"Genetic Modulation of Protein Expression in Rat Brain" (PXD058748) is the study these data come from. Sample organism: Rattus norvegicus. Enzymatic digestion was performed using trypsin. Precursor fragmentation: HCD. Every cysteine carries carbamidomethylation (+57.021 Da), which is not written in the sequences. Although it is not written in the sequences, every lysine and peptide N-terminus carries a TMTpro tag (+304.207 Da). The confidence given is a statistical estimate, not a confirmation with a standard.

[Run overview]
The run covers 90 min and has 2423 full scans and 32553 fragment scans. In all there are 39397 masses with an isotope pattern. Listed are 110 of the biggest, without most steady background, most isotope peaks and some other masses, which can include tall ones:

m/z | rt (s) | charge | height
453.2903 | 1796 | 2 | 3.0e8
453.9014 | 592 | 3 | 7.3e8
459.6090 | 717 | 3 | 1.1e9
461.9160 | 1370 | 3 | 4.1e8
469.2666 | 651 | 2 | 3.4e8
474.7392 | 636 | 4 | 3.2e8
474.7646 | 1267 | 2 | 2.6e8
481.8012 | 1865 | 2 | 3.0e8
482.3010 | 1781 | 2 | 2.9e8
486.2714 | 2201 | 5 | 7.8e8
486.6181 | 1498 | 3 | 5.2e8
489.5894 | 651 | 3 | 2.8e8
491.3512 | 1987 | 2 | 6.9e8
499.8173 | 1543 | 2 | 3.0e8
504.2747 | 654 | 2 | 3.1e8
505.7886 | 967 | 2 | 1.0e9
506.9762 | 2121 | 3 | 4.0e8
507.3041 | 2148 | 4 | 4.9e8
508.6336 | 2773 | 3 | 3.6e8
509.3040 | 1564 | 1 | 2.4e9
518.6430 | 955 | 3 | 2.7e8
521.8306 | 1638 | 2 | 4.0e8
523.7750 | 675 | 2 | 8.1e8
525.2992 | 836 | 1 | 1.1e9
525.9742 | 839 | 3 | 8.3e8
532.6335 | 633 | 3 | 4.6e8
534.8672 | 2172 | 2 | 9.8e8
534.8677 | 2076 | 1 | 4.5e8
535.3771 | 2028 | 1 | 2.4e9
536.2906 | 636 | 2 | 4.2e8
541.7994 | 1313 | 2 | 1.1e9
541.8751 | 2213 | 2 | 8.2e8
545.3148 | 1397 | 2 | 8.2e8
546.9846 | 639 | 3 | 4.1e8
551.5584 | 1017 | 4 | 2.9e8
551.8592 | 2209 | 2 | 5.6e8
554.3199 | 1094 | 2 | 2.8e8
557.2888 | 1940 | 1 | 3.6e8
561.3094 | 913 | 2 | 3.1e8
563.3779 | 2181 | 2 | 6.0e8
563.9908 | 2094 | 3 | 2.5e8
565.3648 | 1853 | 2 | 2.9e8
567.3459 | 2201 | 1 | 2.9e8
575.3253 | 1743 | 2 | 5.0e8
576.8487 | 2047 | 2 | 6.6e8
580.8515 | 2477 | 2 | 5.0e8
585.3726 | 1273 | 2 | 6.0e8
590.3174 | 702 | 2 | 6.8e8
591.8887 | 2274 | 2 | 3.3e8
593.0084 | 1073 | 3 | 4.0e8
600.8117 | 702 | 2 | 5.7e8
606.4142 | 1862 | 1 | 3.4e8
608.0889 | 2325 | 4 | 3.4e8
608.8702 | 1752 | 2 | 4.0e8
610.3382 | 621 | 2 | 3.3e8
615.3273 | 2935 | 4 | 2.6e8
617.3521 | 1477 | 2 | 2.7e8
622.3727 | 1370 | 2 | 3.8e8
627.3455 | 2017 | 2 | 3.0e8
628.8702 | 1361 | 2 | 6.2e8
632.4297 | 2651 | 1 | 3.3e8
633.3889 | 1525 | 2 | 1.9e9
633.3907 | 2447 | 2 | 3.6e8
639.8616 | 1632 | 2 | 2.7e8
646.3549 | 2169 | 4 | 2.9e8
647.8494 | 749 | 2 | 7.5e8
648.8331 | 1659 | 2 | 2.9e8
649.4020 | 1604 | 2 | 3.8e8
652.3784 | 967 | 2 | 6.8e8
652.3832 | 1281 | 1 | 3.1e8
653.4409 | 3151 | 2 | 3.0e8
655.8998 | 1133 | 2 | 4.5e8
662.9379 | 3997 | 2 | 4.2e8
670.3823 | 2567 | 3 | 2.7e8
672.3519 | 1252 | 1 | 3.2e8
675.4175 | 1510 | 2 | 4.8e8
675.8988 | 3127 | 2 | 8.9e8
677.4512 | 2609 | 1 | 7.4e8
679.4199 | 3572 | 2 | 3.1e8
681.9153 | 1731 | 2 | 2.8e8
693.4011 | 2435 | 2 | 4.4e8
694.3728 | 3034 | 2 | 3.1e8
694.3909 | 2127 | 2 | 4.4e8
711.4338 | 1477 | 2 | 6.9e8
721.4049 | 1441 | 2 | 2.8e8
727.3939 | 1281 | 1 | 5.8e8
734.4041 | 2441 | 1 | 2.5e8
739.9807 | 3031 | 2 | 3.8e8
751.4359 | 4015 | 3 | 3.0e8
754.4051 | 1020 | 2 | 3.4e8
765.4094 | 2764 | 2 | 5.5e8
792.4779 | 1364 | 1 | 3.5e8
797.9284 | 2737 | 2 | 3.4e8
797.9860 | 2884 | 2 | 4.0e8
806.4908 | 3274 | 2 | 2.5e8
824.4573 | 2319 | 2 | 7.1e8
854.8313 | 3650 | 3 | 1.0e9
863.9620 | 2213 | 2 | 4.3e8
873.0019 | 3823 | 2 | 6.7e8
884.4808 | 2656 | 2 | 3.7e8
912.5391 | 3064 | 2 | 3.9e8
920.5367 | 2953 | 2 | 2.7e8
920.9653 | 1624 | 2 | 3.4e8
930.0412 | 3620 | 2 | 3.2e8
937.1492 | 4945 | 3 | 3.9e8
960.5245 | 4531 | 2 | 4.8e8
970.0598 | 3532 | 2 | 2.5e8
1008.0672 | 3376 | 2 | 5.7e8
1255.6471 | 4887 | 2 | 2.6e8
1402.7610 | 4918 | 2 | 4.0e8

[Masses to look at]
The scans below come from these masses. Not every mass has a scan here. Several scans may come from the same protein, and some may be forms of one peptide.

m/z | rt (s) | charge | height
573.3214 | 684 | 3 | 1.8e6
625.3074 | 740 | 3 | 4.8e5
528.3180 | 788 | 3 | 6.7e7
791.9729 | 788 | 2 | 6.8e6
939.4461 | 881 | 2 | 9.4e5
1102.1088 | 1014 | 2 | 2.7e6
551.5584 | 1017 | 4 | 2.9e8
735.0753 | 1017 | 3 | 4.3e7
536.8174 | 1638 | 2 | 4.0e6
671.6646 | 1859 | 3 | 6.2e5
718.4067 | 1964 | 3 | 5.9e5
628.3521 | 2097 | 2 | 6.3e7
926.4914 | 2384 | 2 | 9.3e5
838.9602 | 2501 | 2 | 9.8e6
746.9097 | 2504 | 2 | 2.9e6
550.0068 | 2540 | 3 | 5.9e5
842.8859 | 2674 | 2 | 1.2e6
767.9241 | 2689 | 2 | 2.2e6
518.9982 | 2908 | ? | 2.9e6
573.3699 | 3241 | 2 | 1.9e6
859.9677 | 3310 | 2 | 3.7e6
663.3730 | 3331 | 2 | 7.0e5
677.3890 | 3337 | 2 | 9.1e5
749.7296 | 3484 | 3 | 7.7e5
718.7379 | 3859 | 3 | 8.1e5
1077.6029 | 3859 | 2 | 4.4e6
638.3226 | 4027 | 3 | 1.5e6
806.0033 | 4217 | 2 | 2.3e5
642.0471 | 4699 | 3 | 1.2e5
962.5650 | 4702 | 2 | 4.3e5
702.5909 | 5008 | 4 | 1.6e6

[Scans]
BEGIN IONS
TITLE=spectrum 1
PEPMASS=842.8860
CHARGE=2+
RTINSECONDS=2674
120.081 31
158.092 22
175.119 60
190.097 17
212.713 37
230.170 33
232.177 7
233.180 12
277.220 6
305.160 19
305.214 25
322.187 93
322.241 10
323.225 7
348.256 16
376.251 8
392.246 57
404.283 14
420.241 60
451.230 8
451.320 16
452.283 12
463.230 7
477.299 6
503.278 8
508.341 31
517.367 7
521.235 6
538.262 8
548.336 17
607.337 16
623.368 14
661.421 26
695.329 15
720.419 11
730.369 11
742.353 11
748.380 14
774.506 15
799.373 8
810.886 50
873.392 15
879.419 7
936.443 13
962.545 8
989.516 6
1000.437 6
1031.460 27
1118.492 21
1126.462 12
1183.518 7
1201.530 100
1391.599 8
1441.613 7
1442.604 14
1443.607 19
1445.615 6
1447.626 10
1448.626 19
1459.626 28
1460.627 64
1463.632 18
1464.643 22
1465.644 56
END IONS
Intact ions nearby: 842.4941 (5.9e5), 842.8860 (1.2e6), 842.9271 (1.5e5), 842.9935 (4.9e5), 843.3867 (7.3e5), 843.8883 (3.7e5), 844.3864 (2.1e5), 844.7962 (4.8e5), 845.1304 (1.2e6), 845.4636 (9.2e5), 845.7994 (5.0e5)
Putative peptide: DM[Oxidation]SGTMGFSEFR, 99%
Source protein: Sorcin (Sri, A0ABK0LNI2)
Fragment assignments:
| m/z | ion |
|---|---|
| 175.119 | y1 |
| 322.187 | y2 |
| 451.230 | y3 |
| 538.262 | y4 |
| 742.353 | y6 |
| 873.392 | y7 |
| 1031.460 | y9 |
| 1118.492 | y10 |
| 420.241 | b1 |
| 1000.437 | b7 |
| 158.092 | y1-NH3 |
| 305.160 | y2-NH3 |
| 521.235 | y4-NH3 |
| 1201.530 | y11-CH4SO |
| 503.278 | b2-CH4SO |
| 748.380 | b5-CH4SO |
| 879.419 | b6-CH4SO |
| 936.443 | b7-CH4SO |
| 392.246 | a1 |
| 810.886 | precursor-CH4SO(2+) |
| 120.081 | immonium F |
| 305.214 | intact tag |

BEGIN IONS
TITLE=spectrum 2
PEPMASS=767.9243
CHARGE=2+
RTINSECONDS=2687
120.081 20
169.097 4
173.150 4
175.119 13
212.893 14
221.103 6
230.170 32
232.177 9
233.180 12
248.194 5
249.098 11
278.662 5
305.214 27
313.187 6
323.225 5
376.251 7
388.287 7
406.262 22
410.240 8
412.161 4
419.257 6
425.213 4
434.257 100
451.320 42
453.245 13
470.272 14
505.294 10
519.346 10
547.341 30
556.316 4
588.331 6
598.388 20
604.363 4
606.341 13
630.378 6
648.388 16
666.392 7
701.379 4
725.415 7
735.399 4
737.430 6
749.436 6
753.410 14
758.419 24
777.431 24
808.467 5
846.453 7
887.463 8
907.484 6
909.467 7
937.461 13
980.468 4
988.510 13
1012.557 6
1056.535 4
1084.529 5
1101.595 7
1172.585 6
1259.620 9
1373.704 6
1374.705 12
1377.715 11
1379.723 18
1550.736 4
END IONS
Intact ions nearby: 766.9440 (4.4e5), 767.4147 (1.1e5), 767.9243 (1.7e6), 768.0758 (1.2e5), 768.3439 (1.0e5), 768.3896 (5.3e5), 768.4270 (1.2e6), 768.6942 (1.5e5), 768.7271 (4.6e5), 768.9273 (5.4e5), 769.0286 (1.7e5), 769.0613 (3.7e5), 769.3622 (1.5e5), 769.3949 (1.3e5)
Putative peptide: EITECFK, 99%
Source protein: E3 SUMO-protein ligase RanBP2 (Ranbp2, A0A8I5YC36)
Fragment assignments:
| m/z | ion |
|---|---|
| 451.320 | y1 |
| 598.388 | y2 |
| 758.419 | y3 |
| 887.463 | y4 |
| 988.510 | y5 |
| 1101.595 | y6 |
| 434.257 | b1 |
| 547.341 | b2 |
| 648.388 | b3 |
| 777.431 | b4 |
| 937.461 | b5 |
| 1084.529 | b6 |
| 630.378 | b3-H2O |
| 406.262 | a1 |
| 519.346 | a2 |
| 749.436 | a4 |
| 909.467 | a5 |
| 1056.535 | a6 |
| 120.081 | immonium F |
| 305.214 | intact tag |

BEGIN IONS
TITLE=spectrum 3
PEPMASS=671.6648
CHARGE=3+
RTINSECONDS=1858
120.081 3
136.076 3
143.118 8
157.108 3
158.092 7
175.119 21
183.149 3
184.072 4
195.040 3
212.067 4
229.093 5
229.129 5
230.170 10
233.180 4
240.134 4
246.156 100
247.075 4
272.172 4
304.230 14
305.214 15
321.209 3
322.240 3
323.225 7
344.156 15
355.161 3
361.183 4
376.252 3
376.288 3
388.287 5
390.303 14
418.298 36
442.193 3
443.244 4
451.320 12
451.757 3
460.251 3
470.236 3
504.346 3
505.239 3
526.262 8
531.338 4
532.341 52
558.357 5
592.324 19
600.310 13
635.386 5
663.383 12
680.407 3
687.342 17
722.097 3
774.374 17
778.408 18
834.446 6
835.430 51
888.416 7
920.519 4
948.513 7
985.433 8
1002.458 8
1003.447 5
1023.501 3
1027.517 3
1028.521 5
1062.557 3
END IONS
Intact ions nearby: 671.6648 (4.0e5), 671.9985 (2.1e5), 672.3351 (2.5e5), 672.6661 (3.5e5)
Putative peptide: INMNGINNSSGM[Oxidation]VDAR, 99%
Source protein: Ubiquitin-conjugating enzyme E2 variant 2 (Ube2v2, Q7M767)
Fragment assignments:
| m/z | ion |
|---|---|
| 175.119 | y1 |
| 246.156 | y2 |
| 361.183 | y3 |
| 460.251 | y4 |
| 418.298 | b1 |
| 532.341 | b2 |
| 663.383 | b3 |
| 834.446 | b5 |
| 157.108 | y1-H2O |
| 158.092 | y1-NH3 |
| 229.129 | y2-NH3 |
| 344.156 | y3-NH3 |
| 600.310 | y6-CH4SO |
| 687.342 | y7-CH4SO |
| 774.374 | y8-CH4SO |
| 888.416 | y9-CH4SO |
| 1002.458 | y10-CH4SO |
| 390.303 | a1 |
| 504.346 | a2 |
| 635.386 | a3 |
| 229.093 | NN internal |
| 305.214 | intact tag |

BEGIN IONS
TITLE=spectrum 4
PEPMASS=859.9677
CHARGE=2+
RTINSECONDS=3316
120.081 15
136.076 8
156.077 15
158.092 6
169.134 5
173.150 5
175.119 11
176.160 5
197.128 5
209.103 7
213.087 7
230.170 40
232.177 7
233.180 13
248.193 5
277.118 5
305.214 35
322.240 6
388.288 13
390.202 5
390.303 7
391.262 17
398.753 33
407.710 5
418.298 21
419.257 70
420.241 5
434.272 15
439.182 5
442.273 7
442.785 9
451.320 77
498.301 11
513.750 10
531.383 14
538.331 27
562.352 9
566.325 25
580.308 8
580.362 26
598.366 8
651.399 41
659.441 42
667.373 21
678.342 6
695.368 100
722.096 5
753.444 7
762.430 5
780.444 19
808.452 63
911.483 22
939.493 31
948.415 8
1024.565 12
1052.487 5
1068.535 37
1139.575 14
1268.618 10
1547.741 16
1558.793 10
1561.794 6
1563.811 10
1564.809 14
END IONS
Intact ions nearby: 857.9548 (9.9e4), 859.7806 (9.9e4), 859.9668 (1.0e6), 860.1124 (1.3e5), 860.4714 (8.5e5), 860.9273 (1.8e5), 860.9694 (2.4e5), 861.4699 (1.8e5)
Putative peptide: NFELMEAEK, 99%
Source protein: Erlin-1 (Erlin1, B1WBY7)
Fragment assignments:
| m/z | ion |
|---|---|
| 451.320 | y1 |
| 580.362 | y2 |
| 651.399 | y3 |
| 780.444 | y4 |
| 911.483 | y5 |
| 1024.565 | y6 |
| 419.257 | b1 |
| 566.325 | b2 |
| 695.368 | b3 |
| 808.452 | b4 |
| 939.493 | b5 |
| 1068.535 | b6 |
| 1139.575 | b7 |
| 1268.618 | b8 |
| 562.352 | y2-H2O |
| 762.430 | y4-H2O |
| 678.342 | b3-NH3 |
| 391.262 | a1 |
| 538.331 | a2 |
| 667.373 | a3 |
| 277.118 | FE internal |
| 390.202 | FEL internal |
| 120.081 | immonium F |
| 305.214 | intact tag |

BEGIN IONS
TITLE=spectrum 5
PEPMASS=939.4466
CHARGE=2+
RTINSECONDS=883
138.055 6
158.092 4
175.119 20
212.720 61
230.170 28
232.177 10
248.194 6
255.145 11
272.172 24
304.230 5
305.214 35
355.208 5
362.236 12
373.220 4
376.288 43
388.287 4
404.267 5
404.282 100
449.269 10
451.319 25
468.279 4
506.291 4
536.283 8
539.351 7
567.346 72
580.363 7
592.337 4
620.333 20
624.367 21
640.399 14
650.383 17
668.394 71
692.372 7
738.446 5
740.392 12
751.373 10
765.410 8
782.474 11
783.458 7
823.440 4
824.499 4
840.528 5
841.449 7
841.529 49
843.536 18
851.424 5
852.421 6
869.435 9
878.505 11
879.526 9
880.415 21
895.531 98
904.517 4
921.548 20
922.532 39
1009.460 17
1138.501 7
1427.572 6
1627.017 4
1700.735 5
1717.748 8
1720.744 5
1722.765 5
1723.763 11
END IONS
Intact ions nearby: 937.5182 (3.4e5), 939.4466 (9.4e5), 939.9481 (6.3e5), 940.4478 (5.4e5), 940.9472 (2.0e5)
Putative peptide: GSGNMEEECEK, 99%
Source protein: GDNF family receptor alpha-2 (Gfra2, O35977)
Fragment assignments:
| m/z | ion |
|---|---|
| 451.319 | y1 |
| 580.363 | y2 |
| 740.392 | y3 |
| 869.435 | y4 |
| 362.236 | b1 |
| 449.269 | b2 |
| 506.291 | b3 |
| 620.333 | b4 |
| 751.373 | b5 |
| 880.415 | b6 |
| 1009.460 | b7 |
| 1138.501 | b8 |
| 1427.572 | b10 |
| 851.424 | y4-H2O |
| 592.337 | a4 |
| 852.421 | a6 |
| 305.214 | intact tag |

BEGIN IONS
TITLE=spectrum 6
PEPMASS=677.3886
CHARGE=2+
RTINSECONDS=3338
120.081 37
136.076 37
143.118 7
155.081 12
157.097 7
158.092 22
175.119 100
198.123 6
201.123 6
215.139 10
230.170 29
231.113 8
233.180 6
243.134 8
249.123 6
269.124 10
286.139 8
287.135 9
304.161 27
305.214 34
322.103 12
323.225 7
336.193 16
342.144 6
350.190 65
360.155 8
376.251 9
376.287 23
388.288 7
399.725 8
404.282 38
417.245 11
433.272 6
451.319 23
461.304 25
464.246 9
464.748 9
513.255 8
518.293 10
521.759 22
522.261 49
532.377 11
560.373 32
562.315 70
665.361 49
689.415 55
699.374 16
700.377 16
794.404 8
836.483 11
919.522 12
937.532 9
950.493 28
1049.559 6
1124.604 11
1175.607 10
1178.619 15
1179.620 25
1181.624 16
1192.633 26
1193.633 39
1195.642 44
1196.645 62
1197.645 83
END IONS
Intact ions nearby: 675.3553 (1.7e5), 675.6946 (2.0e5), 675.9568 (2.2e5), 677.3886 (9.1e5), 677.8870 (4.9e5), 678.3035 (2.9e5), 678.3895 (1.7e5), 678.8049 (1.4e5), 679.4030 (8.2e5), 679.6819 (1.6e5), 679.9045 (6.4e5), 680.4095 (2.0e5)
Putative peptide: VGVEFTLER, 99%
Source protein: Eukaryotic translation initiation factor 4 gamma, 3 (Eif4g3, A0A8I6A378)
Fragment assignments:
| m/z | ion |
|---|---|
| 175.119 | y1 |
| 304.161 | y2 |
| 417.245 | y3 |
| 518.293 | y4 |
| 665.361 | y5 |
| 794.404 | y6 |
| 950.493 | y8 |
| 404.282 | b1 |
| 461.304 | b2 |
| 560.373 | b3 |
| 689.415 | b4 |
| 836.483 | b5 |
| 937.532 | b6 |
| 158.092 | y1-NH3 |
| 287.135 | y2-NH3 |
| 919.522 | b6-H2O |
| 376.287 | a1 |
| 532.377 | a3 |
| 286.139 | GVE internal |
| 120.081 | immonium F |
| 305.214 | intact tag |

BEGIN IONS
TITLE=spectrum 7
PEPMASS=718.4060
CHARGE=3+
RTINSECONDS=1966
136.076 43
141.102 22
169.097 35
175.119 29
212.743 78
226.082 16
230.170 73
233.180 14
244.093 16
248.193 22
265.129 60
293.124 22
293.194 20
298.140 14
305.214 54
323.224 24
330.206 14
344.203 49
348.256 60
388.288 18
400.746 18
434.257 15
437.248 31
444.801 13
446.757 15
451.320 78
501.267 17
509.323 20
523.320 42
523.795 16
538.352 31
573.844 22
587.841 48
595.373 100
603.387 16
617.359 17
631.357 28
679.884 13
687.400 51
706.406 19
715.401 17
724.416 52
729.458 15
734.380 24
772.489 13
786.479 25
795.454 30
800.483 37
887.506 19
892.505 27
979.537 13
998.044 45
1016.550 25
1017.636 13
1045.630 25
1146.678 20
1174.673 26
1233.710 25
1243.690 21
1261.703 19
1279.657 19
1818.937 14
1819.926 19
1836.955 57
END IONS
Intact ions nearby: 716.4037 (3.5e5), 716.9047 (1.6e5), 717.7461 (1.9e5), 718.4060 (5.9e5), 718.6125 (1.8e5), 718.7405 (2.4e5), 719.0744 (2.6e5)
Putative peptide: TRALGLEESPAEGSK, 99%
Source protein: Microtubule-associated protein 1A (Map1a, P34926)
Fragment assignments:
| m/z | ion |
|---|---|
| 451.320 | y1 |
| 538.352 | y2 |
| 595.373 | y3 |
| 724.416 | y4 |
| 795.454 | y5 |
| 892.505 | y6 |
| 446.757 | y6(2+) |
| 979.537 | y7 |
| 1045.630 | b7 |
| 523.320 | b7(2+) |
| 1174.673 | b8 |
| 587.841 | b8(2+) |
| 1261.703 | b9 |
| 631.357 | b9(2+) |
| 679.884 | b10(2+) |
| 715.401 | b11(2+) |
| 706.406 | y4-H2O |
| 729.458 | b4-NH3 |
| 786.479 | b5-NH3 |
| 1243.690 | b9-H2O |
| 1017.636 | a7 |
| 1146.678 | a8 |
| 1233.710 | a9 |
| 298.140 | PAE internal |
| 305.214 | intact tag |

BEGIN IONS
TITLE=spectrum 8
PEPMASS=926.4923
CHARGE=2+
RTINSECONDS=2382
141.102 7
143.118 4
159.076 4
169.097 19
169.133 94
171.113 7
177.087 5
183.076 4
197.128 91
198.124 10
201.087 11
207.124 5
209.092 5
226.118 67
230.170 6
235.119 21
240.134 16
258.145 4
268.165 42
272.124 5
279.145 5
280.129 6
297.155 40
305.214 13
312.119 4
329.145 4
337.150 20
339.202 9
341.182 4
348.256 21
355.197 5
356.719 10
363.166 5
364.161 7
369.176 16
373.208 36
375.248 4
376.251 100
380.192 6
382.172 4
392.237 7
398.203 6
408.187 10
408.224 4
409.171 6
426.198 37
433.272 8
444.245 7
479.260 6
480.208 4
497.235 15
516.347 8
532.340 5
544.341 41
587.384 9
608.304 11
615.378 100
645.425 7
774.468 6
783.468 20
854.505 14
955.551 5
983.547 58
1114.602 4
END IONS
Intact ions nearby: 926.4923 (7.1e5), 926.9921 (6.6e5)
Putative peptide: QVIEEQTLPHEPQ, 90%
Source protein: non-specific serine/threonine protein kinase (Mapkapk5, F1LN87)
Fragment assignments:
| m/z | ion |
|---|---|
| 433.272 | b1 |
| 532.340 | b2 |
| 645.425 | b3 |
| 774.468 | b4 |
| 226.118 | y2-H2O |
| 1114.602 | b7-H2O |
| 305.214 | intact tag |

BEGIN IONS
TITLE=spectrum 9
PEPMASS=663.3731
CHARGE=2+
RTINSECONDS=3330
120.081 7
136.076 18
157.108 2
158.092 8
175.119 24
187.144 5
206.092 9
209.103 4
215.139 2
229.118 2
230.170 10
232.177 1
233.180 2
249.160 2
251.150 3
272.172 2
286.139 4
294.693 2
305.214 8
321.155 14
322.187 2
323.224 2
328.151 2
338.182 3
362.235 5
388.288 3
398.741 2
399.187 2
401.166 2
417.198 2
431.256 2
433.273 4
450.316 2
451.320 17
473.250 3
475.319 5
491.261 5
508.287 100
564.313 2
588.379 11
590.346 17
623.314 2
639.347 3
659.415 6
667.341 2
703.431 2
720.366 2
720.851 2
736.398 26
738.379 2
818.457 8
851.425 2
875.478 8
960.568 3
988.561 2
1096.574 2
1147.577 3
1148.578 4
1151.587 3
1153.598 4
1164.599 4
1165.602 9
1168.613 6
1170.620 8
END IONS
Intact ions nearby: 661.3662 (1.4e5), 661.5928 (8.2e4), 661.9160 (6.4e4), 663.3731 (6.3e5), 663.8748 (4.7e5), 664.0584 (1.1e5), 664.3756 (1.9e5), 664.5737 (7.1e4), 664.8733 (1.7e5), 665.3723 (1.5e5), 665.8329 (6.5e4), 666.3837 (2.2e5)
Putative peptide: GLDIDGLYR, 98%
Source protein: Rho GTPase-activating protein 27 (Arhgap27, Q6TLK4)
Fragment assignments:
| m/z | ion |
|---|---|
| 175.119 | y1 |
| 338.182 | y2 |
| 508.287 | y4 |
| 623.314 | y5 |
| 736.398 | y6 |
| 851.425 | y7 |
| 362.235 | b1 |
| 475.319 | b2 |
| 590.346 | b3 |
| 703.431 | b4 |
| 818.457 | b5 |
| 875.478 | b6 |
| 988.561 | b7 |
| 157.108 | y1-H2O |
| 158.092 | y1-NH3 |
| 321.155 | y2-NH3 |
| 491.261 | y4-NH3 |
| 960.568 | a7 |
| 229.118 | LD internal |
| 286.139 | IDG internal |
| 401.166 | DIDG internal |
| 136.076 | immonium Y |
| 305.214 | intact tag |

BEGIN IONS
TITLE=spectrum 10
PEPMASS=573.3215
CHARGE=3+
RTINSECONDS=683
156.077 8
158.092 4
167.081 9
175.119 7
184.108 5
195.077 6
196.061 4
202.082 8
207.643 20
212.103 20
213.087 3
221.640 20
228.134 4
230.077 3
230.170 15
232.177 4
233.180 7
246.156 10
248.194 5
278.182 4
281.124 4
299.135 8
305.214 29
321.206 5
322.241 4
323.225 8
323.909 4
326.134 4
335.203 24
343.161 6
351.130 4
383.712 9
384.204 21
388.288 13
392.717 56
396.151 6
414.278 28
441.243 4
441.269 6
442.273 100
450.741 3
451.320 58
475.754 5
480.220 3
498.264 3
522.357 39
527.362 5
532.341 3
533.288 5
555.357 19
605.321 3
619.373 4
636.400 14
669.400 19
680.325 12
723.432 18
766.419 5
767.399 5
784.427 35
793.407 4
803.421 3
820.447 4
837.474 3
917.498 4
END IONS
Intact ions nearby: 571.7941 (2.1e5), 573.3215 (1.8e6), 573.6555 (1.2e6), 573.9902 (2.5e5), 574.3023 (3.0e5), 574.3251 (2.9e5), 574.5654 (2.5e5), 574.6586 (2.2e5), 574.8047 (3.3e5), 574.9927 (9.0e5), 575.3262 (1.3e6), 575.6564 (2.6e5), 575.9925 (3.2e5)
Putative peptide: HLNDPNSNAK, 99%
Source protein: Semaphorin 6D (Sema6d, A0A0G2JZC4)
Fragment assignments:
| m/z | ion |
|---|---|
| 451.320 | y1 |
| 522.357 | y2 |
| 636.400 | y3 |
| 723.432 | y4 |
| 837.474 | y5 |
| 442.273 | b1 |
| 221.640 | b1(2+) |
| 555.357 | b2 |
| 278.182 | b2(2+) |
| 669.400 | b3 |
| 335.203 | b3(2+) |
| 784.427 | b4 |
| 392.717 | b4(2+) |
| 441.243 | b5(2+) |
| 498.264 | b6(2+) |
| 619.373 | y3-NH3 |
| 820.447 | y5-NH3 |
| 917.498 | y6-NH3 |
| 766.419 | b4-H2O |
| 767.399 | b4-NH3 |
| 383.712 | b4-H2O(2+) |
| 384.204 | b4-NH3(2+) |
| 414.278 | a1 |
| 527.362 | a2 |
| 184.108 | PN-CO internal |
| 202.082 | NS internal |
| 212.103 | PN internal |
| 213.087 | DP internal |
| 228.134 | LN internal |
| 230.077 | ND internal |
| 281.124 | PNS-H2O internal |
| 299.135 | PNS internal |
| 343.161 | LND internal |
| 305.214 | intact tag |

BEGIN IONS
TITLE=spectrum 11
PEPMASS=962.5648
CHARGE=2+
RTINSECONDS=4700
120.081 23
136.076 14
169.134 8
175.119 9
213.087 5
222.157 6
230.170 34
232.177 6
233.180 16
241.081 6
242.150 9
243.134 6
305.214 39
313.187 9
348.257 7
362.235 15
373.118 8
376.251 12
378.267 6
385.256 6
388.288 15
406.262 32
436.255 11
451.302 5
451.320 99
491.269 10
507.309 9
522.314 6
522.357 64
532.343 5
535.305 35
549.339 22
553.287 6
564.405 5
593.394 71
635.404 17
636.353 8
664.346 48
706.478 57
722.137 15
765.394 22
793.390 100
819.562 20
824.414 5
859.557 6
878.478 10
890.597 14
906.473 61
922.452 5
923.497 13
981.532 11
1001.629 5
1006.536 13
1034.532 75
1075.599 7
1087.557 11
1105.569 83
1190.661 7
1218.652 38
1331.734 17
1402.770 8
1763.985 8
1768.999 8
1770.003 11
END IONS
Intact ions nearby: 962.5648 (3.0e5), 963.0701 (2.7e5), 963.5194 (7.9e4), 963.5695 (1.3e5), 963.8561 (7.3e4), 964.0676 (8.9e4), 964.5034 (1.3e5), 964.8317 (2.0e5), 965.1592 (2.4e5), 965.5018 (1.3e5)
Putative peptide: TEEELQAILAAK, 99%
Source protein: Peter pan homolog (Ppan, Q5FVQ2)
Fragment assignments:
| m/z | ion |
|---|---|
| 451.320 | y1 |
| 522.357 | y2 |
| 593.394 | y3 |
| 706.478 | y4 |
| 819.562 | y5 |
| 890.597 | y6 |
| 406.262 | b1 |
| 535.305 | b2 |
| 664.346 | b3 |
| 793.390 | b4 |
| 906.473 | b5 |
| 1034.532 | b6 |
| 1105.569 | b7 |
| 1218.652 | b8 |
| 1331.734 | b9 |
| 1402.770 | b10 |
| 1001.629 | y7-NH3 |
| 1087.557 | b7-H2O |
| 378.267 | a1 |
| 507.309 | a2 |
| 636.353 | a3 |
| 765.394 | a4 |
| 878.478 | a5 |
| 1006.536 | a6 |
| 1190.661 | a8 |
| 242.150 | LQ internal |
| 243.134 | EL internal |
| 313.187 | LQA internal |
| 305.214 | intact tag |

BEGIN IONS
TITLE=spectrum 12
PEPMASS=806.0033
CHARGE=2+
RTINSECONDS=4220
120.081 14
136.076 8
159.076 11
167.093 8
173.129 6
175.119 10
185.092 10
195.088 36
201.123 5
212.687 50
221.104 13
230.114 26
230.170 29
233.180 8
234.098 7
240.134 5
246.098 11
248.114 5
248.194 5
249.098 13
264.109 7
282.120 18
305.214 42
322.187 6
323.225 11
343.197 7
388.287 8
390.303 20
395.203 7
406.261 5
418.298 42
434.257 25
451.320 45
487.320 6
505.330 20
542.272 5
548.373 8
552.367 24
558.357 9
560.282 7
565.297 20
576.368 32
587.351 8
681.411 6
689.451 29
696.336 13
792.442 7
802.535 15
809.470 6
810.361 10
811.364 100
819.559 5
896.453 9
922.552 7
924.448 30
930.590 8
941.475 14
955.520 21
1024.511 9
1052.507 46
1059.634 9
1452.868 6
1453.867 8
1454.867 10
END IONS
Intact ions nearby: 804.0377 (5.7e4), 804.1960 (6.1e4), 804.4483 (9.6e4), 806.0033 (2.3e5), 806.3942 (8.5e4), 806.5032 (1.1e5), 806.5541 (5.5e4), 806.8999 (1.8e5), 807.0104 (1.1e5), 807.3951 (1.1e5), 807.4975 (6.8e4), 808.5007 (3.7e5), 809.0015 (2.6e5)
Putative peptide: LSALLQETK, 99%
Source protein: General vesicular transport factor p115 (Uso1, P41542)
Fragment assignments:
| m/z | ion |
|---|---|
| 451.320 | y1 |
| 552.367 | y2 |
| 681.411 | y3 |
| 809.470 | y4 |
| 922.552 | y5 |
| 418.298 | b1 |
| 505.330 | b2 |
| 576.368 | b3 |
| 689.451 | b4 |
| 802.535 | b5 |
| 930.590 | b6 |
| 1059.634 | b7 |
| 792.442 | y4-NH3 |
| 487.320 | b2-H2O |
| 558.357 | b3-H2O |
| 390.303 | a1 |
| 548.373 | a3 |
| 305.214 | intact tag |

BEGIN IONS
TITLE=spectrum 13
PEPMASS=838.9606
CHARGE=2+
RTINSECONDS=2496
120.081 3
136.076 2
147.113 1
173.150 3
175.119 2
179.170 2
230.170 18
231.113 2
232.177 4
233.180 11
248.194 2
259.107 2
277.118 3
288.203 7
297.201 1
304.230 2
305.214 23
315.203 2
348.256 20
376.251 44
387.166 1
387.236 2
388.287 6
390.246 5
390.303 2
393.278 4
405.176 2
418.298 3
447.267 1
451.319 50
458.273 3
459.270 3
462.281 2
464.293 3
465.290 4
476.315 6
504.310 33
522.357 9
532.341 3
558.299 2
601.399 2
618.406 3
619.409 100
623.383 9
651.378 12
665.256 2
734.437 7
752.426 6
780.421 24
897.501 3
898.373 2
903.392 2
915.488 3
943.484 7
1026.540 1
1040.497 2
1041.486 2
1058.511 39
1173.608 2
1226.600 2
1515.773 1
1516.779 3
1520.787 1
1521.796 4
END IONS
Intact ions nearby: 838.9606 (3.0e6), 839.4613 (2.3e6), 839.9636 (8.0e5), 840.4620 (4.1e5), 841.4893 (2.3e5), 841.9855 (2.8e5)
Putative peptide: AQFEYDPAK, 99%
Source protein: Peripheral plasma membrane protein CASK (Cask, Q62915)
Fragment assignments:
| m/z | ion |
|---|---|
| 451.319 | y1 |
| 522.357 | y2 |
| 619.409 | y3 |
| 734.437 | y4 |
| 897.501 | y5 |
| 1026.540 | y6 |
| 1173.608 | y7 |
| 376.251 | b1 |
| 504.310 | b2 |
| 651.378 | b3 |
| 780.421 | b4 |
| 943.484 | b5 |
| 1058.511 | b6 |
| 1226.600 | b8 |
| 601.399 | y3-H2O |
| 1040.497 | b6-H2O |
| 1041.486 | b6-NH3 |
| 348.256 | a1 |
| 476.315 | a2 |
| 623.383 | a3 |
| 752.426 | a4 |
| 915.488 | a5 |
| 259.107 | FE-H2O internal |
| 277.118 | FE internal |
| 387.166 | QFE-H2O internal |
| 405.176 | QFE internal |
| 120.081 | immonium F |
| 136.076 | immonium Y |
| 305.214 | intact tag |

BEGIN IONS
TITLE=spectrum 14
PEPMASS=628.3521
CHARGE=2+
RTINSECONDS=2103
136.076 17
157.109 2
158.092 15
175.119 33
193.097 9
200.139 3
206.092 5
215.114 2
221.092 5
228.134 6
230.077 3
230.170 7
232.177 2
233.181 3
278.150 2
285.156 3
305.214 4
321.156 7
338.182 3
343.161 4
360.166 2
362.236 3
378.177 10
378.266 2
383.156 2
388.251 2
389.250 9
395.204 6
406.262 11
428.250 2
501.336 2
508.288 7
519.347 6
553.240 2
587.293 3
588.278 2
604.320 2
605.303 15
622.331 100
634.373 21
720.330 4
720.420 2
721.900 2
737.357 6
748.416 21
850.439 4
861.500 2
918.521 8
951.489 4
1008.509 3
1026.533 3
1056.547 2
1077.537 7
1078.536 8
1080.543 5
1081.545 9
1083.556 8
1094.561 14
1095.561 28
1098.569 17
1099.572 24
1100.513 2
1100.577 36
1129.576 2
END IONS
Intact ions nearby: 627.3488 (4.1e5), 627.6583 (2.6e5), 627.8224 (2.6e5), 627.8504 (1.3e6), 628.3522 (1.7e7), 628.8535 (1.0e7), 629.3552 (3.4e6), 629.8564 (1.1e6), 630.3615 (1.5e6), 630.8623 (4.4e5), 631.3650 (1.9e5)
Putative peptide: TLDNLGYR, 99%
Source protein: Gamma-adducin (Add3, Q62847)
Fragment assignments:
| m/z | ion |
|---|---|
| 175.119 | y1 |
| 338.182 | y2 |
| 395.204 | y3 |
| 508.288 | y4 |
| 622.331 | y5 |
| 737.357 | y6 |
| 850.439 | y7 |
| 406.262 | b1 |
| 519.347 | b2 |
| 634.373 | b3 |
| 748.416 | b4 |
| 861.500 | b5 |
| 918.521 | b6 |
| 157.109 | y1-H2O |
| 158.092 | y1-NH3 |
| 321.156 | y2-NH3 |
| 378.177 | y3-NH3 |
| 605.303 | y5-NH3 |
| 720.330 | y6-NH3 |
| 501.336 | b2-H2O |
| 378.266 | a1 |
| 720.420 | a4 |
| 193.097 | GY-CO internal |
| 200.139 | NL-CO internal |
| 221.092 | GY internal |
| 228.134 | NL internal |
| 230.077 | DN internal |
| 285.156 | NLG internal |
| 343.161 | LDN internal |
| 136.076 | immonium Y |
| 305.214 | intact tag |

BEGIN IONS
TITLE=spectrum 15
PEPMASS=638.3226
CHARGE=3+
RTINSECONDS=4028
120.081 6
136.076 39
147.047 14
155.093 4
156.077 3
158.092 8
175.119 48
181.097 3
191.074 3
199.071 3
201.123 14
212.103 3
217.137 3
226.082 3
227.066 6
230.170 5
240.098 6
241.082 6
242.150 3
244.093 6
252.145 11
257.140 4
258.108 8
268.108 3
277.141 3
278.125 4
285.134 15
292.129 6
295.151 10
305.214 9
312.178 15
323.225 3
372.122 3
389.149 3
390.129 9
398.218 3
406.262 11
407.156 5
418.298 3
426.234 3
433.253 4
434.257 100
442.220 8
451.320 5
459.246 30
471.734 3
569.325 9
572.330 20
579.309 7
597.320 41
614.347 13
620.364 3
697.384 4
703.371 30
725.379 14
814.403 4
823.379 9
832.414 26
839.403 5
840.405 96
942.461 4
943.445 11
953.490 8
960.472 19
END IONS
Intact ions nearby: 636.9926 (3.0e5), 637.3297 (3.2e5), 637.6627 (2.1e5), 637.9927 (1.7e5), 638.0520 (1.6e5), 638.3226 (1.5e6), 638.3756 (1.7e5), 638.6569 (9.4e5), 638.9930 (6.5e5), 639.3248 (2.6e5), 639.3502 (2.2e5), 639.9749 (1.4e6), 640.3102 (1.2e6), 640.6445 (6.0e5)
Putative peptide: EYQDIQEMIFHR, 99%
Source protein: Amine oxidase [copper-containing] 3 (Aoc3, O08590)
Fragment assignments:
| m/z | ion |
|---|---|
| 175.119 | y1 |
| 312.178 | y2 |
| 459.246 | y3 |
| 572.330 | y4 |
| 703.371 | y5 |
| 832.414 | y6 |
| 960.472 | y7 |
| 434.257 | b1 |
| 597.320 | b2 |
| 725.379 | b3 |
| 840.405 | b4 |
| 953.490 | b5 |
| 158.092 | y1-NH3 |
| 295.151 | y2-NH3 |
| 442.220 | y3-NH3 |
| 814.403 | y6-H2O |
| 942.461 | y7-H2O |
| 943.445 | y7-NH3 |
| 471.734 | y7-H2O(2+) |
| 579.309 | b2-H2O |
| 823.379 | b4-NH3 |
| 406.262 | a1 |
| 569.325 | a2 |
| 697.384 | a3 |
| 240.098 | QE-H2O internal |
| 242.150 | IQ internal |
| 244.093 | QD internal |
| 257.140 | FH-CO internal |
| 258.108 | QE internal |
| 285.134 | FH internal |
| 292.129 | YQ internal |
| 389.149 | QEM internal |
| 398.218 | IFH internal |
| 407.156 | YQD internal |
| 120.081 | immonium F |
| 136.076 | immonium Y |
| 305.214 | intact tag |

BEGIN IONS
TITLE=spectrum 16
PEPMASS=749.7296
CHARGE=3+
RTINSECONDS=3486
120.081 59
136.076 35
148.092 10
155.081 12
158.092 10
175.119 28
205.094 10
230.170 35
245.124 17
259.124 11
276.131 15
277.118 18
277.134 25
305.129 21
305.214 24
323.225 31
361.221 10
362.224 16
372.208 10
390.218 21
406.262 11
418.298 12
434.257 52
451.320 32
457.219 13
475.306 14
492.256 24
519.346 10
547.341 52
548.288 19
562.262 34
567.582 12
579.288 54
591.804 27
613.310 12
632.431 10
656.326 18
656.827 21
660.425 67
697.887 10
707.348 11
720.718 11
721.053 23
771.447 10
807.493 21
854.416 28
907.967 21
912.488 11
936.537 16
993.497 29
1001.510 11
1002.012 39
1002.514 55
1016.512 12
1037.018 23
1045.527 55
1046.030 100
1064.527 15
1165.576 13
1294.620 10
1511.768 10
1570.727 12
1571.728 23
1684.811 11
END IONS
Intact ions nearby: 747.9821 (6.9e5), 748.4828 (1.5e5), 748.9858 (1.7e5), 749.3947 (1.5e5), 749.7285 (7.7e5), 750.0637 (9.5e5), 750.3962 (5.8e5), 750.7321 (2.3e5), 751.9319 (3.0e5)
Putative peptide: ELIFEETARFQPGYRS, 99%
Source protein: Mitogen-activated protein kinase 1 (Mapk1, P63086)
Fragment assignments:
| m/z | ion |
|---|---|
| 579.288 | y5 |
| 707.348 | y6 |
| 854.416 | y7 |
| 591.804 | y10(2+) |
| 656.326 | y11(2+) |
| 434.257 | b1 |
| 547.341 | b2 |
| 660.425 | b3 |
| 807.493 | b4 |
| 936.537 | b5 |
| 245.124 | y2-NH3 |
| 562.262 | y5-NH3 |
| 993.497 | y8-NH3 |
| 1064.527 | y9-NH3 |
| 1165.576 | y10-NH3 |
| 1294.620 | y11-NH3 |
| 1570.727 | y13-NH3 |
| 406.262 | a1 |
| 519.346 | a2 |
| 632.431 | a3 |
| 155.081 | PG internal |
| 277.118 | FE internal |
| 120.081 | immonium F |
| 136.076 | immonium Y |
| 305.214 | intact tag |
| 656.827 | y11(2+) M+1 |

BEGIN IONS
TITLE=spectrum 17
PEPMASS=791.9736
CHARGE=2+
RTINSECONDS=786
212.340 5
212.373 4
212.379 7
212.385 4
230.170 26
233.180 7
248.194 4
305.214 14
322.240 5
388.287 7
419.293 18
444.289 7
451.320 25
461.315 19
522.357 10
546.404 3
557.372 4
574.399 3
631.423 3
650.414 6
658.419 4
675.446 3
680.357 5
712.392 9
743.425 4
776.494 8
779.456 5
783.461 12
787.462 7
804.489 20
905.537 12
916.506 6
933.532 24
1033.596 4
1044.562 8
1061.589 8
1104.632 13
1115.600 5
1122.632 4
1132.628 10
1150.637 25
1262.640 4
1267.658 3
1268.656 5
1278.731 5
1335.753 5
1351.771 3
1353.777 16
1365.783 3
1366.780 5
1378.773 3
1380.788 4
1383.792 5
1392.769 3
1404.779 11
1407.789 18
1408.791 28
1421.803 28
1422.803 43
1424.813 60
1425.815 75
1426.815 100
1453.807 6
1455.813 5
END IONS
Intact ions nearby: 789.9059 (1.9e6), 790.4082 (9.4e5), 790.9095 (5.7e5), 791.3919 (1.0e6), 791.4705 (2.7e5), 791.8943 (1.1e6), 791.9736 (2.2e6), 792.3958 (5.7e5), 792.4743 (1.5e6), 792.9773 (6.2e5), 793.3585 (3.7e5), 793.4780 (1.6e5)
Putative peptide: RLTEEQAK, 99%
Source protein: Disks large homolog 2 (Dlg2, Q63622)
Fragment assignments:
| m/z | ion |
|---|---|
| 451.320 | y1 |
| 522.357 | y2 |
| 650.414 | y3 |
| 779.456 | y4 |
| 1122.632 | y7 |
| 461.315 | b1 |
| 574.399 | b2 |
| 675.446 | b3 |
| 804.489 | b4 |
| 933.532 | b5 |
| 1061.589 | b6 |
| 1132.628 | b7 |
| 557.372 | b2-NH3 |
| 658.419 | b3-NH3 |
| 787.462 | b4-NH3 |
| 916.506 | b5-NH3 |
| 1044.562 | b6-NH3 |
| 1115.600 | b7-NH3 |
| 546.404 | a2 |
| 776.494 | a4 |
| 905.537 | a5 |
| 1033.596 | a6 |
| 1104.632 | a7 |
| 783.461 | precursor-NH3(2+) |
| 305.214 | intact tag |

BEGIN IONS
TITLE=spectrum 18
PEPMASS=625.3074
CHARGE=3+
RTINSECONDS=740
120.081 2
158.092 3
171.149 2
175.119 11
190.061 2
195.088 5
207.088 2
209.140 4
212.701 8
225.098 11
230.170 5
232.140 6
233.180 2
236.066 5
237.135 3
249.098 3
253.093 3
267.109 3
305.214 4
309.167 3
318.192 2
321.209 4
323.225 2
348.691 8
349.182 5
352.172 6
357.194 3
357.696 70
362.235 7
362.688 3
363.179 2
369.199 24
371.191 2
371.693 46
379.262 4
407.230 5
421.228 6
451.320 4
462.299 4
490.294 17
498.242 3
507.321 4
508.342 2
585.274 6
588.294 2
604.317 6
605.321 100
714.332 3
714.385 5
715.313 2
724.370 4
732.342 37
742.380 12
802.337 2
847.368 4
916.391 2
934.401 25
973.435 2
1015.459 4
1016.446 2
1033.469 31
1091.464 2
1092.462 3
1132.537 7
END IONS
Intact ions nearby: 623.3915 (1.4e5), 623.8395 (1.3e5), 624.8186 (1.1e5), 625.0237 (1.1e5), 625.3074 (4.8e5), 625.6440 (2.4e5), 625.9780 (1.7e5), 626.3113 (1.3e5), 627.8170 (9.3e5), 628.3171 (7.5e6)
Putative peptide: GQDHVVSDFSEHGR, 99%
Source protein: Delta-1-pyrroline-5-carboxylate synthase (Aldh18a1, A0A8I6AAN3)
Fragment assignments:
| m/z | ion |
|---|---|
| 175.119 | y1 |
| 232.140 | y2 |
| 369.199 | y3 |
| 498.242 | y4 |
| 585.274 | y5 |
| 732.342 | y6 |
| 847.368 | y7 |
| 934.401 | y8 |
| 1033.469 | y9 |
| 1132.537 | y10 |
| 362.235 | b1 |
| 490.294 | b2 |
| 605.321 | b3 |
| 742.380 | b4 |
| 371.693 | b4(2+) |
| 421.228 | b5(2+) |
| 158.092 | y1-NH3 |
| 352.172 | y3-NH3 |
| 714.332 | y6-H2O |
| 715.313 | y6-NH3 |
| 916.391 | y8-H2O |
| 1015.459 | y9-H2O |
| 1016.446 | y9-NH3 |
| 588.294 | b3-NH3 |
| 724.370 | b4-H2O |
| 362.688 | b4-H2O(2+) |
| 363.179 | b4-NH3(2+) |
| 462.299 | a2 |
| 714.385 | a4 |
| 195.088 | HG internal |
| 209.140 | HV-CO internal |
| 225.098 | DH-CO internal |
| 237.135 | HV internal |
| 249.098 | EH-H2O internal |
| 253.093 | DH internal |
| 267.109 | EH internal |
| 120.081 | immonium F |
| 305.214 | intact tag |

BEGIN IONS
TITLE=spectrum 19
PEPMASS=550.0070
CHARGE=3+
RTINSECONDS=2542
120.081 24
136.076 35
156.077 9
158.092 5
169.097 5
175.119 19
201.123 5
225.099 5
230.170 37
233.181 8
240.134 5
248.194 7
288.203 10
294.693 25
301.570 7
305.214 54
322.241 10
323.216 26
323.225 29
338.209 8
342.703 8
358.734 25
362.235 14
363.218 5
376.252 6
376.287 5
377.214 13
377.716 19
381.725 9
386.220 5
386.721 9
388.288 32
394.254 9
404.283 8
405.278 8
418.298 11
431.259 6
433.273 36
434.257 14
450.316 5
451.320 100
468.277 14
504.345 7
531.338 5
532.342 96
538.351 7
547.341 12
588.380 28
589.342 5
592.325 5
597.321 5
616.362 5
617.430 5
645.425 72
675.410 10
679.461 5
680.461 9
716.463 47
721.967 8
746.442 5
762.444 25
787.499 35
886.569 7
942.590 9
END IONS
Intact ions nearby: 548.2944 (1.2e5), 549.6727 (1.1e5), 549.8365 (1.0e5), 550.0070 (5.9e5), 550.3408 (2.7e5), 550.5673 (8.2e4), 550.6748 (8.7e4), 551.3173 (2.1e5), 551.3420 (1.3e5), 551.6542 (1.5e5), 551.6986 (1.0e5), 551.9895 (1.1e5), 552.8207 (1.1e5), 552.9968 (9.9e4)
Putative peptide: GAVLAAVSSHK, 99%
Source protein: Peripheral plasma membrane protein CASK (Cask, Q62915)
Fragment assignments:
| m/z | ion |
|---|---|
| 451.320 | y1 |
| 588.380 | y2 |
| 294.693 | y2(2+) |
| 675.410 | y3 |
| 338.209 | y3(2+) |
| 762.444 | y4 |
| 381.725 | y4(2+) |
| 431.259 | y5(2+) |
| 362.235 | b1 |
| 433.273 | b2 |
| 532.342 | b3 |
| 645.425 | b4 |
| 716.463 | b5 |
| 787.499 | b6 |
| 886.569 | b7 |
| 405.278 | a2 |
| 504.345 | a3 |
| 617.430 | a4 |
| 225.099 | SH internal |
| 305.214 | intact tag |

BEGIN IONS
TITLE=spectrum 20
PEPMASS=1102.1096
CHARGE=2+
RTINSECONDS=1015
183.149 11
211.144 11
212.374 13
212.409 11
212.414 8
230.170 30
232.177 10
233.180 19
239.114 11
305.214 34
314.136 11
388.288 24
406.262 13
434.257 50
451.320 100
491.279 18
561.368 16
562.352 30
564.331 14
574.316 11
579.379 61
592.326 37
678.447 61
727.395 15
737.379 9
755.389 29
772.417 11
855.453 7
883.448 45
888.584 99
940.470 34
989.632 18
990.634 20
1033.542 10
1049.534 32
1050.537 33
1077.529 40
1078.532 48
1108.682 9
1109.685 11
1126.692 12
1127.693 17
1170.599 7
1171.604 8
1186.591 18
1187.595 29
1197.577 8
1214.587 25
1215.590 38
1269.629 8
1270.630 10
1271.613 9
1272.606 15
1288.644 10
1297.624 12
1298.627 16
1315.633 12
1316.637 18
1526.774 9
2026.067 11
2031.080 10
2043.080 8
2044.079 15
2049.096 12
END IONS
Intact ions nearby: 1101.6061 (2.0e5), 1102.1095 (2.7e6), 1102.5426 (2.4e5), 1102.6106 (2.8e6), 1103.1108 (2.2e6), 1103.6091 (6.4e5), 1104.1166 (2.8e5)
Putative peptide: EGTYQGHHTPIVQK, 99%
Source protein: Cytochrome c oxidase subunit 3 (Mt-co3, P05505)
Fragment assignments:
| m/z | ion |
|---|---|
| 451.320 | y1 |
| 579.379 | y2 |
| 678.447 | y3 |
| 888.584 | y5 |
| 989.632 | y6 |
| 1126.692 | y7 |
| 434.257 | b1 |
| 491.279 | b2 |
| 592.326 | b3 |
| 755.389 | b4 |
| 883.448 | b5 |
| 940.470 | b6 |
| 1077.529 | b7 |
| 1214.587 | b8 |
| 1315.633 | b9 |
| 561.368 | y2-H2O |
| 562.352 | y2-NH3 |
| 1108.682 | y7-H2O |
| 574.316 | b3-H2O |
| 737.379 | b4-H2O |
| 1297.624 | b9-H2O |
| 406.262 | a1 |
| 564.331 | a3 |
| 727.395 | a4 |
| 855.453 | a5 |
| 1049.534 | a7 |
| 1186.591 | a8 |
| 183.149 | PI-CO internal |
| 211.144 | PI internal |
| 239.114 | HT internal |
| 305.214 | intact tag |
| 990.634 | y6 M+1 |
| 1050.537 | a7 M+1 |
| 1078.532 | b7 M+1 |
| 1109.685 | y7-H2O M+1 |
| 1298.627 | b9-H2O M+1 |
| 1316.637 | b9 M+1 |

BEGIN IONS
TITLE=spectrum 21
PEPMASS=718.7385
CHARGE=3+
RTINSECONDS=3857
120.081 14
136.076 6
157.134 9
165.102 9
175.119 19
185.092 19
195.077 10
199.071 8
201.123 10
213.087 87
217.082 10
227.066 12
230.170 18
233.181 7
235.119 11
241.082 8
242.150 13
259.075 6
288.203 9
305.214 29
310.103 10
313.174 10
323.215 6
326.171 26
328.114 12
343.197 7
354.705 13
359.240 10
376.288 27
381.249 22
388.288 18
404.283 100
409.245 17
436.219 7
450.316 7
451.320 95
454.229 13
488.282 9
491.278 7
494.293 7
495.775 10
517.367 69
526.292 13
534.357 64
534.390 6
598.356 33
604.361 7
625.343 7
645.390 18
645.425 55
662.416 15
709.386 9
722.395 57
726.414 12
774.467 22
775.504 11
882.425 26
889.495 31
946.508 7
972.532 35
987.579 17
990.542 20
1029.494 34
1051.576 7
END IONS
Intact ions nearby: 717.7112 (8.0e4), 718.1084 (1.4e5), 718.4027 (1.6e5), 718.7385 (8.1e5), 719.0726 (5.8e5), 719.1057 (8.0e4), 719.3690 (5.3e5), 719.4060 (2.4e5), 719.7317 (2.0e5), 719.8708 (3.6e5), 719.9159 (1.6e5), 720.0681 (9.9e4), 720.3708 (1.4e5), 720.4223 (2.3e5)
Putative peptide: VLQEDTLPDLQM[Oxidation]K, 99%
Source protein: Basigin (Bsg, P26453)
Fragment assignments:
| m/z | ion |
|---|---|
| 451.320 | y1 |
| 598.356 | y2 |
| 726.414 | y3 |
| 1051.576 | y6 |
| 526.292 | y6(2+) |
| 404.283 | b1 |
| 517.367 | b2 |
| 645.425 | b3 |
| 774.467 | b4 |
| 889.495 | b5 |
| 990.542 | b6 |
| 534.357 | y2-CH4SO |
| 662.416 | y3-CH4SO |
| 709.386 | y3-NH3 |
| 775.504 | y4-CH4SO |
| 987.579 | y6-CH4SO |
| 494.293 | y6-CH4SO(2+) |
| 972.532 | b6-H2O |
| 376.288 | a1 |
| 326.171 | LPD internal |
| 454.229 | PDLQ internal |
| 305.214 | intact tag |

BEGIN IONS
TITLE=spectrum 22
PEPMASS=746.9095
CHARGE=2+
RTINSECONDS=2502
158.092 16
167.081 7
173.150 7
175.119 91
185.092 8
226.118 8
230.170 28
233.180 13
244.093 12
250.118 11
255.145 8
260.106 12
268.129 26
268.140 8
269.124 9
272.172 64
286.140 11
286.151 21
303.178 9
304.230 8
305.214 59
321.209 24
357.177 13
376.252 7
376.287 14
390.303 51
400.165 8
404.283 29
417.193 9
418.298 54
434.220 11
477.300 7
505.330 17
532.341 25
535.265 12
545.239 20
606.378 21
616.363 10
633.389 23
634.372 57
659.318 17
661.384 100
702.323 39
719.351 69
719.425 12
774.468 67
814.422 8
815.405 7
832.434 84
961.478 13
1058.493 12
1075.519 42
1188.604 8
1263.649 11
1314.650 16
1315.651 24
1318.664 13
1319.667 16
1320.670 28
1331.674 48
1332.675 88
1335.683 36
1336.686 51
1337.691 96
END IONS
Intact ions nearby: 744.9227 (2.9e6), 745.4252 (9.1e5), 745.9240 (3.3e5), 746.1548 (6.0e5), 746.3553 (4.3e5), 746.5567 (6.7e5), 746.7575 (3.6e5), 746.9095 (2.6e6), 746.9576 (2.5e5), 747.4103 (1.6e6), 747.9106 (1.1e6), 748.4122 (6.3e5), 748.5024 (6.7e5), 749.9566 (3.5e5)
Putative peptide: INELPSTMQR, 99%
Source protein: Protein numb homolog (Numb, Q2LC84)
Fragment assignments:
| m/z | ion |
|---|---|
| 175.119 | y1 |
| 303.178 | y2 |
| 434.220 | y3 |
| 535.265 | y4 |
| 719.351 | y6 |
| 832.434 | y7 |
| 961.478 | y8 |
| 1075.519 | y9 |
| 418.298 | b1 |
| 532.341 | b2 |
| 661.384 | b3 |
| 774.468 | b4 |
| 158.092 | y1-NH3 |
| 286.151 | y2-NH3 |
| 417.193 | y3-NH3 |
| 702.323 | y6-NH3 |
| 814.422 | y7-H2O |
| 815.405 | y7-NH3 |
| 1058.493 | y9-NH3 |
| 390.303 | a1 |
| 633.389 | a3 |
| 167.081 | PS-H2O internal |
| 185.092 | PS internal |
| 244.093 | NE internal |
| 260.106 | MQ internal |
| 268.129 | PST-H2O internal |
| 286.140 | PST internal |
| 357.177 | NEL internal |
| 545.239 | PSTMQ internal |
| 305.214 | intact tag |

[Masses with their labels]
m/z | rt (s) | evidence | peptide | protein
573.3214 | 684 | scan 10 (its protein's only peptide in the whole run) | HLNDPNSNAK | Sema6d (rests on one peptide)
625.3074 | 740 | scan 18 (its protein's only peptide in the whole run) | GQDHVVSDFSEHGR | Aldh18a1 (rests on one peptide)
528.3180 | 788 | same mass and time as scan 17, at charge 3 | RLTEEQAK | Dlg2
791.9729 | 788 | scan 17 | RLTEEQAK | Dlg2
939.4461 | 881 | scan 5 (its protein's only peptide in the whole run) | GSGNMEEECEK | Gfra2 (rests on one peptide)
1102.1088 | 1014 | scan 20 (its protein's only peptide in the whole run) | EGTYQGHHTPIVQK | Mt-co3 (rests on one peptide)
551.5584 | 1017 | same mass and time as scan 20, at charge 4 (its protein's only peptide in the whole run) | EGTYQGHHTPIVQK | Mt-co3 (rests on one peptide)
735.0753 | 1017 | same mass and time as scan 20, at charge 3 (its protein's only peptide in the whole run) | EGTYQGHHTPIVQK | Mt-co3 (rests on one peptide)
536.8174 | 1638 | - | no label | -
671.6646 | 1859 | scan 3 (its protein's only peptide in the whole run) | INMNGINNSSGM[Oxidation]VDAR | Ube2v2 (rests on one peptide)
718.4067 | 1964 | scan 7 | TRALGLEESPAEGSK | Map1a
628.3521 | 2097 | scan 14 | TLDNLGYR | Add3
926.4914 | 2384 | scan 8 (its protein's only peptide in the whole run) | QVIEEQTLPHEPQ | Mapkapk5 (rests on one peptide)
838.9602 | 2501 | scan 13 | AQFEYDPAK | Cask
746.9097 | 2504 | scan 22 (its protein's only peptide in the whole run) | INELPSTMQR | Numb (rests on one peptide)
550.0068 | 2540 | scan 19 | GAVLAAVSSHK | Cask
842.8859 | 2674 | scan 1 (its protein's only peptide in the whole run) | DM[Oxidation]SGTMGFSEFR | Sri (rests on one peptide)
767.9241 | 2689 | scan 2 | EITECFK | Ranbp2
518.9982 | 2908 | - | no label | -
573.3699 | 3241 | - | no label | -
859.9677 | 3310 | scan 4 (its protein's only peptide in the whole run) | NFELMEAEK | Erlin1 (rests on one peptide)
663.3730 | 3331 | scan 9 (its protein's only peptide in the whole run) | GLDIDGLYR | Arhgap27 (rests on one peptide)
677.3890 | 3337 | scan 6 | VGVEFTLER | Eif4g3
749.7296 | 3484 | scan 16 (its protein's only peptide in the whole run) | ELIFEETARFQPGYRS | Mapk1 (rests on one peptide)
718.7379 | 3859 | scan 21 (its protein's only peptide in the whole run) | VLQEDTLPDLQM[Oxidation]K | Bsg (rests on one peptide)
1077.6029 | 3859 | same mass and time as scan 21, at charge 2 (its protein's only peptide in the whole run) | VLQEDTLPDLQM[Oxidation]K | Bsg (rests on one peptide)
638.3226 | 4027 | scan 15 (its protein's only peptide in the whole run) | EYQDIQEMIFHR | Aoc3 (rests on one peptide)
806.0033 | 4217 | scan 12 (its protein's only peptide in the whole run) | LSALLQETK | Uso1 (rests on one peptide)
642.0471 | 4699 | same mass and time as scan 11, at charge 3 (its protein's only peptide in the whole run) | TEEELQAILAAK | Ppan (rests on one peptide)
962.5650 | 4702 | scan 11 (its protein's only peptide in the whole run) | TEEELQAILAAK | Ppan (rests on one peptide)
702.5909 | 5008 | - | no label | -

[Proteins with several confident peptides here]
- Scans 13 and 19: 2 peptides of Peripheral plasma membrane protein CASK (Cask, Q62915). These scans cover residues 306-316 and 607-615 of its 909 residues.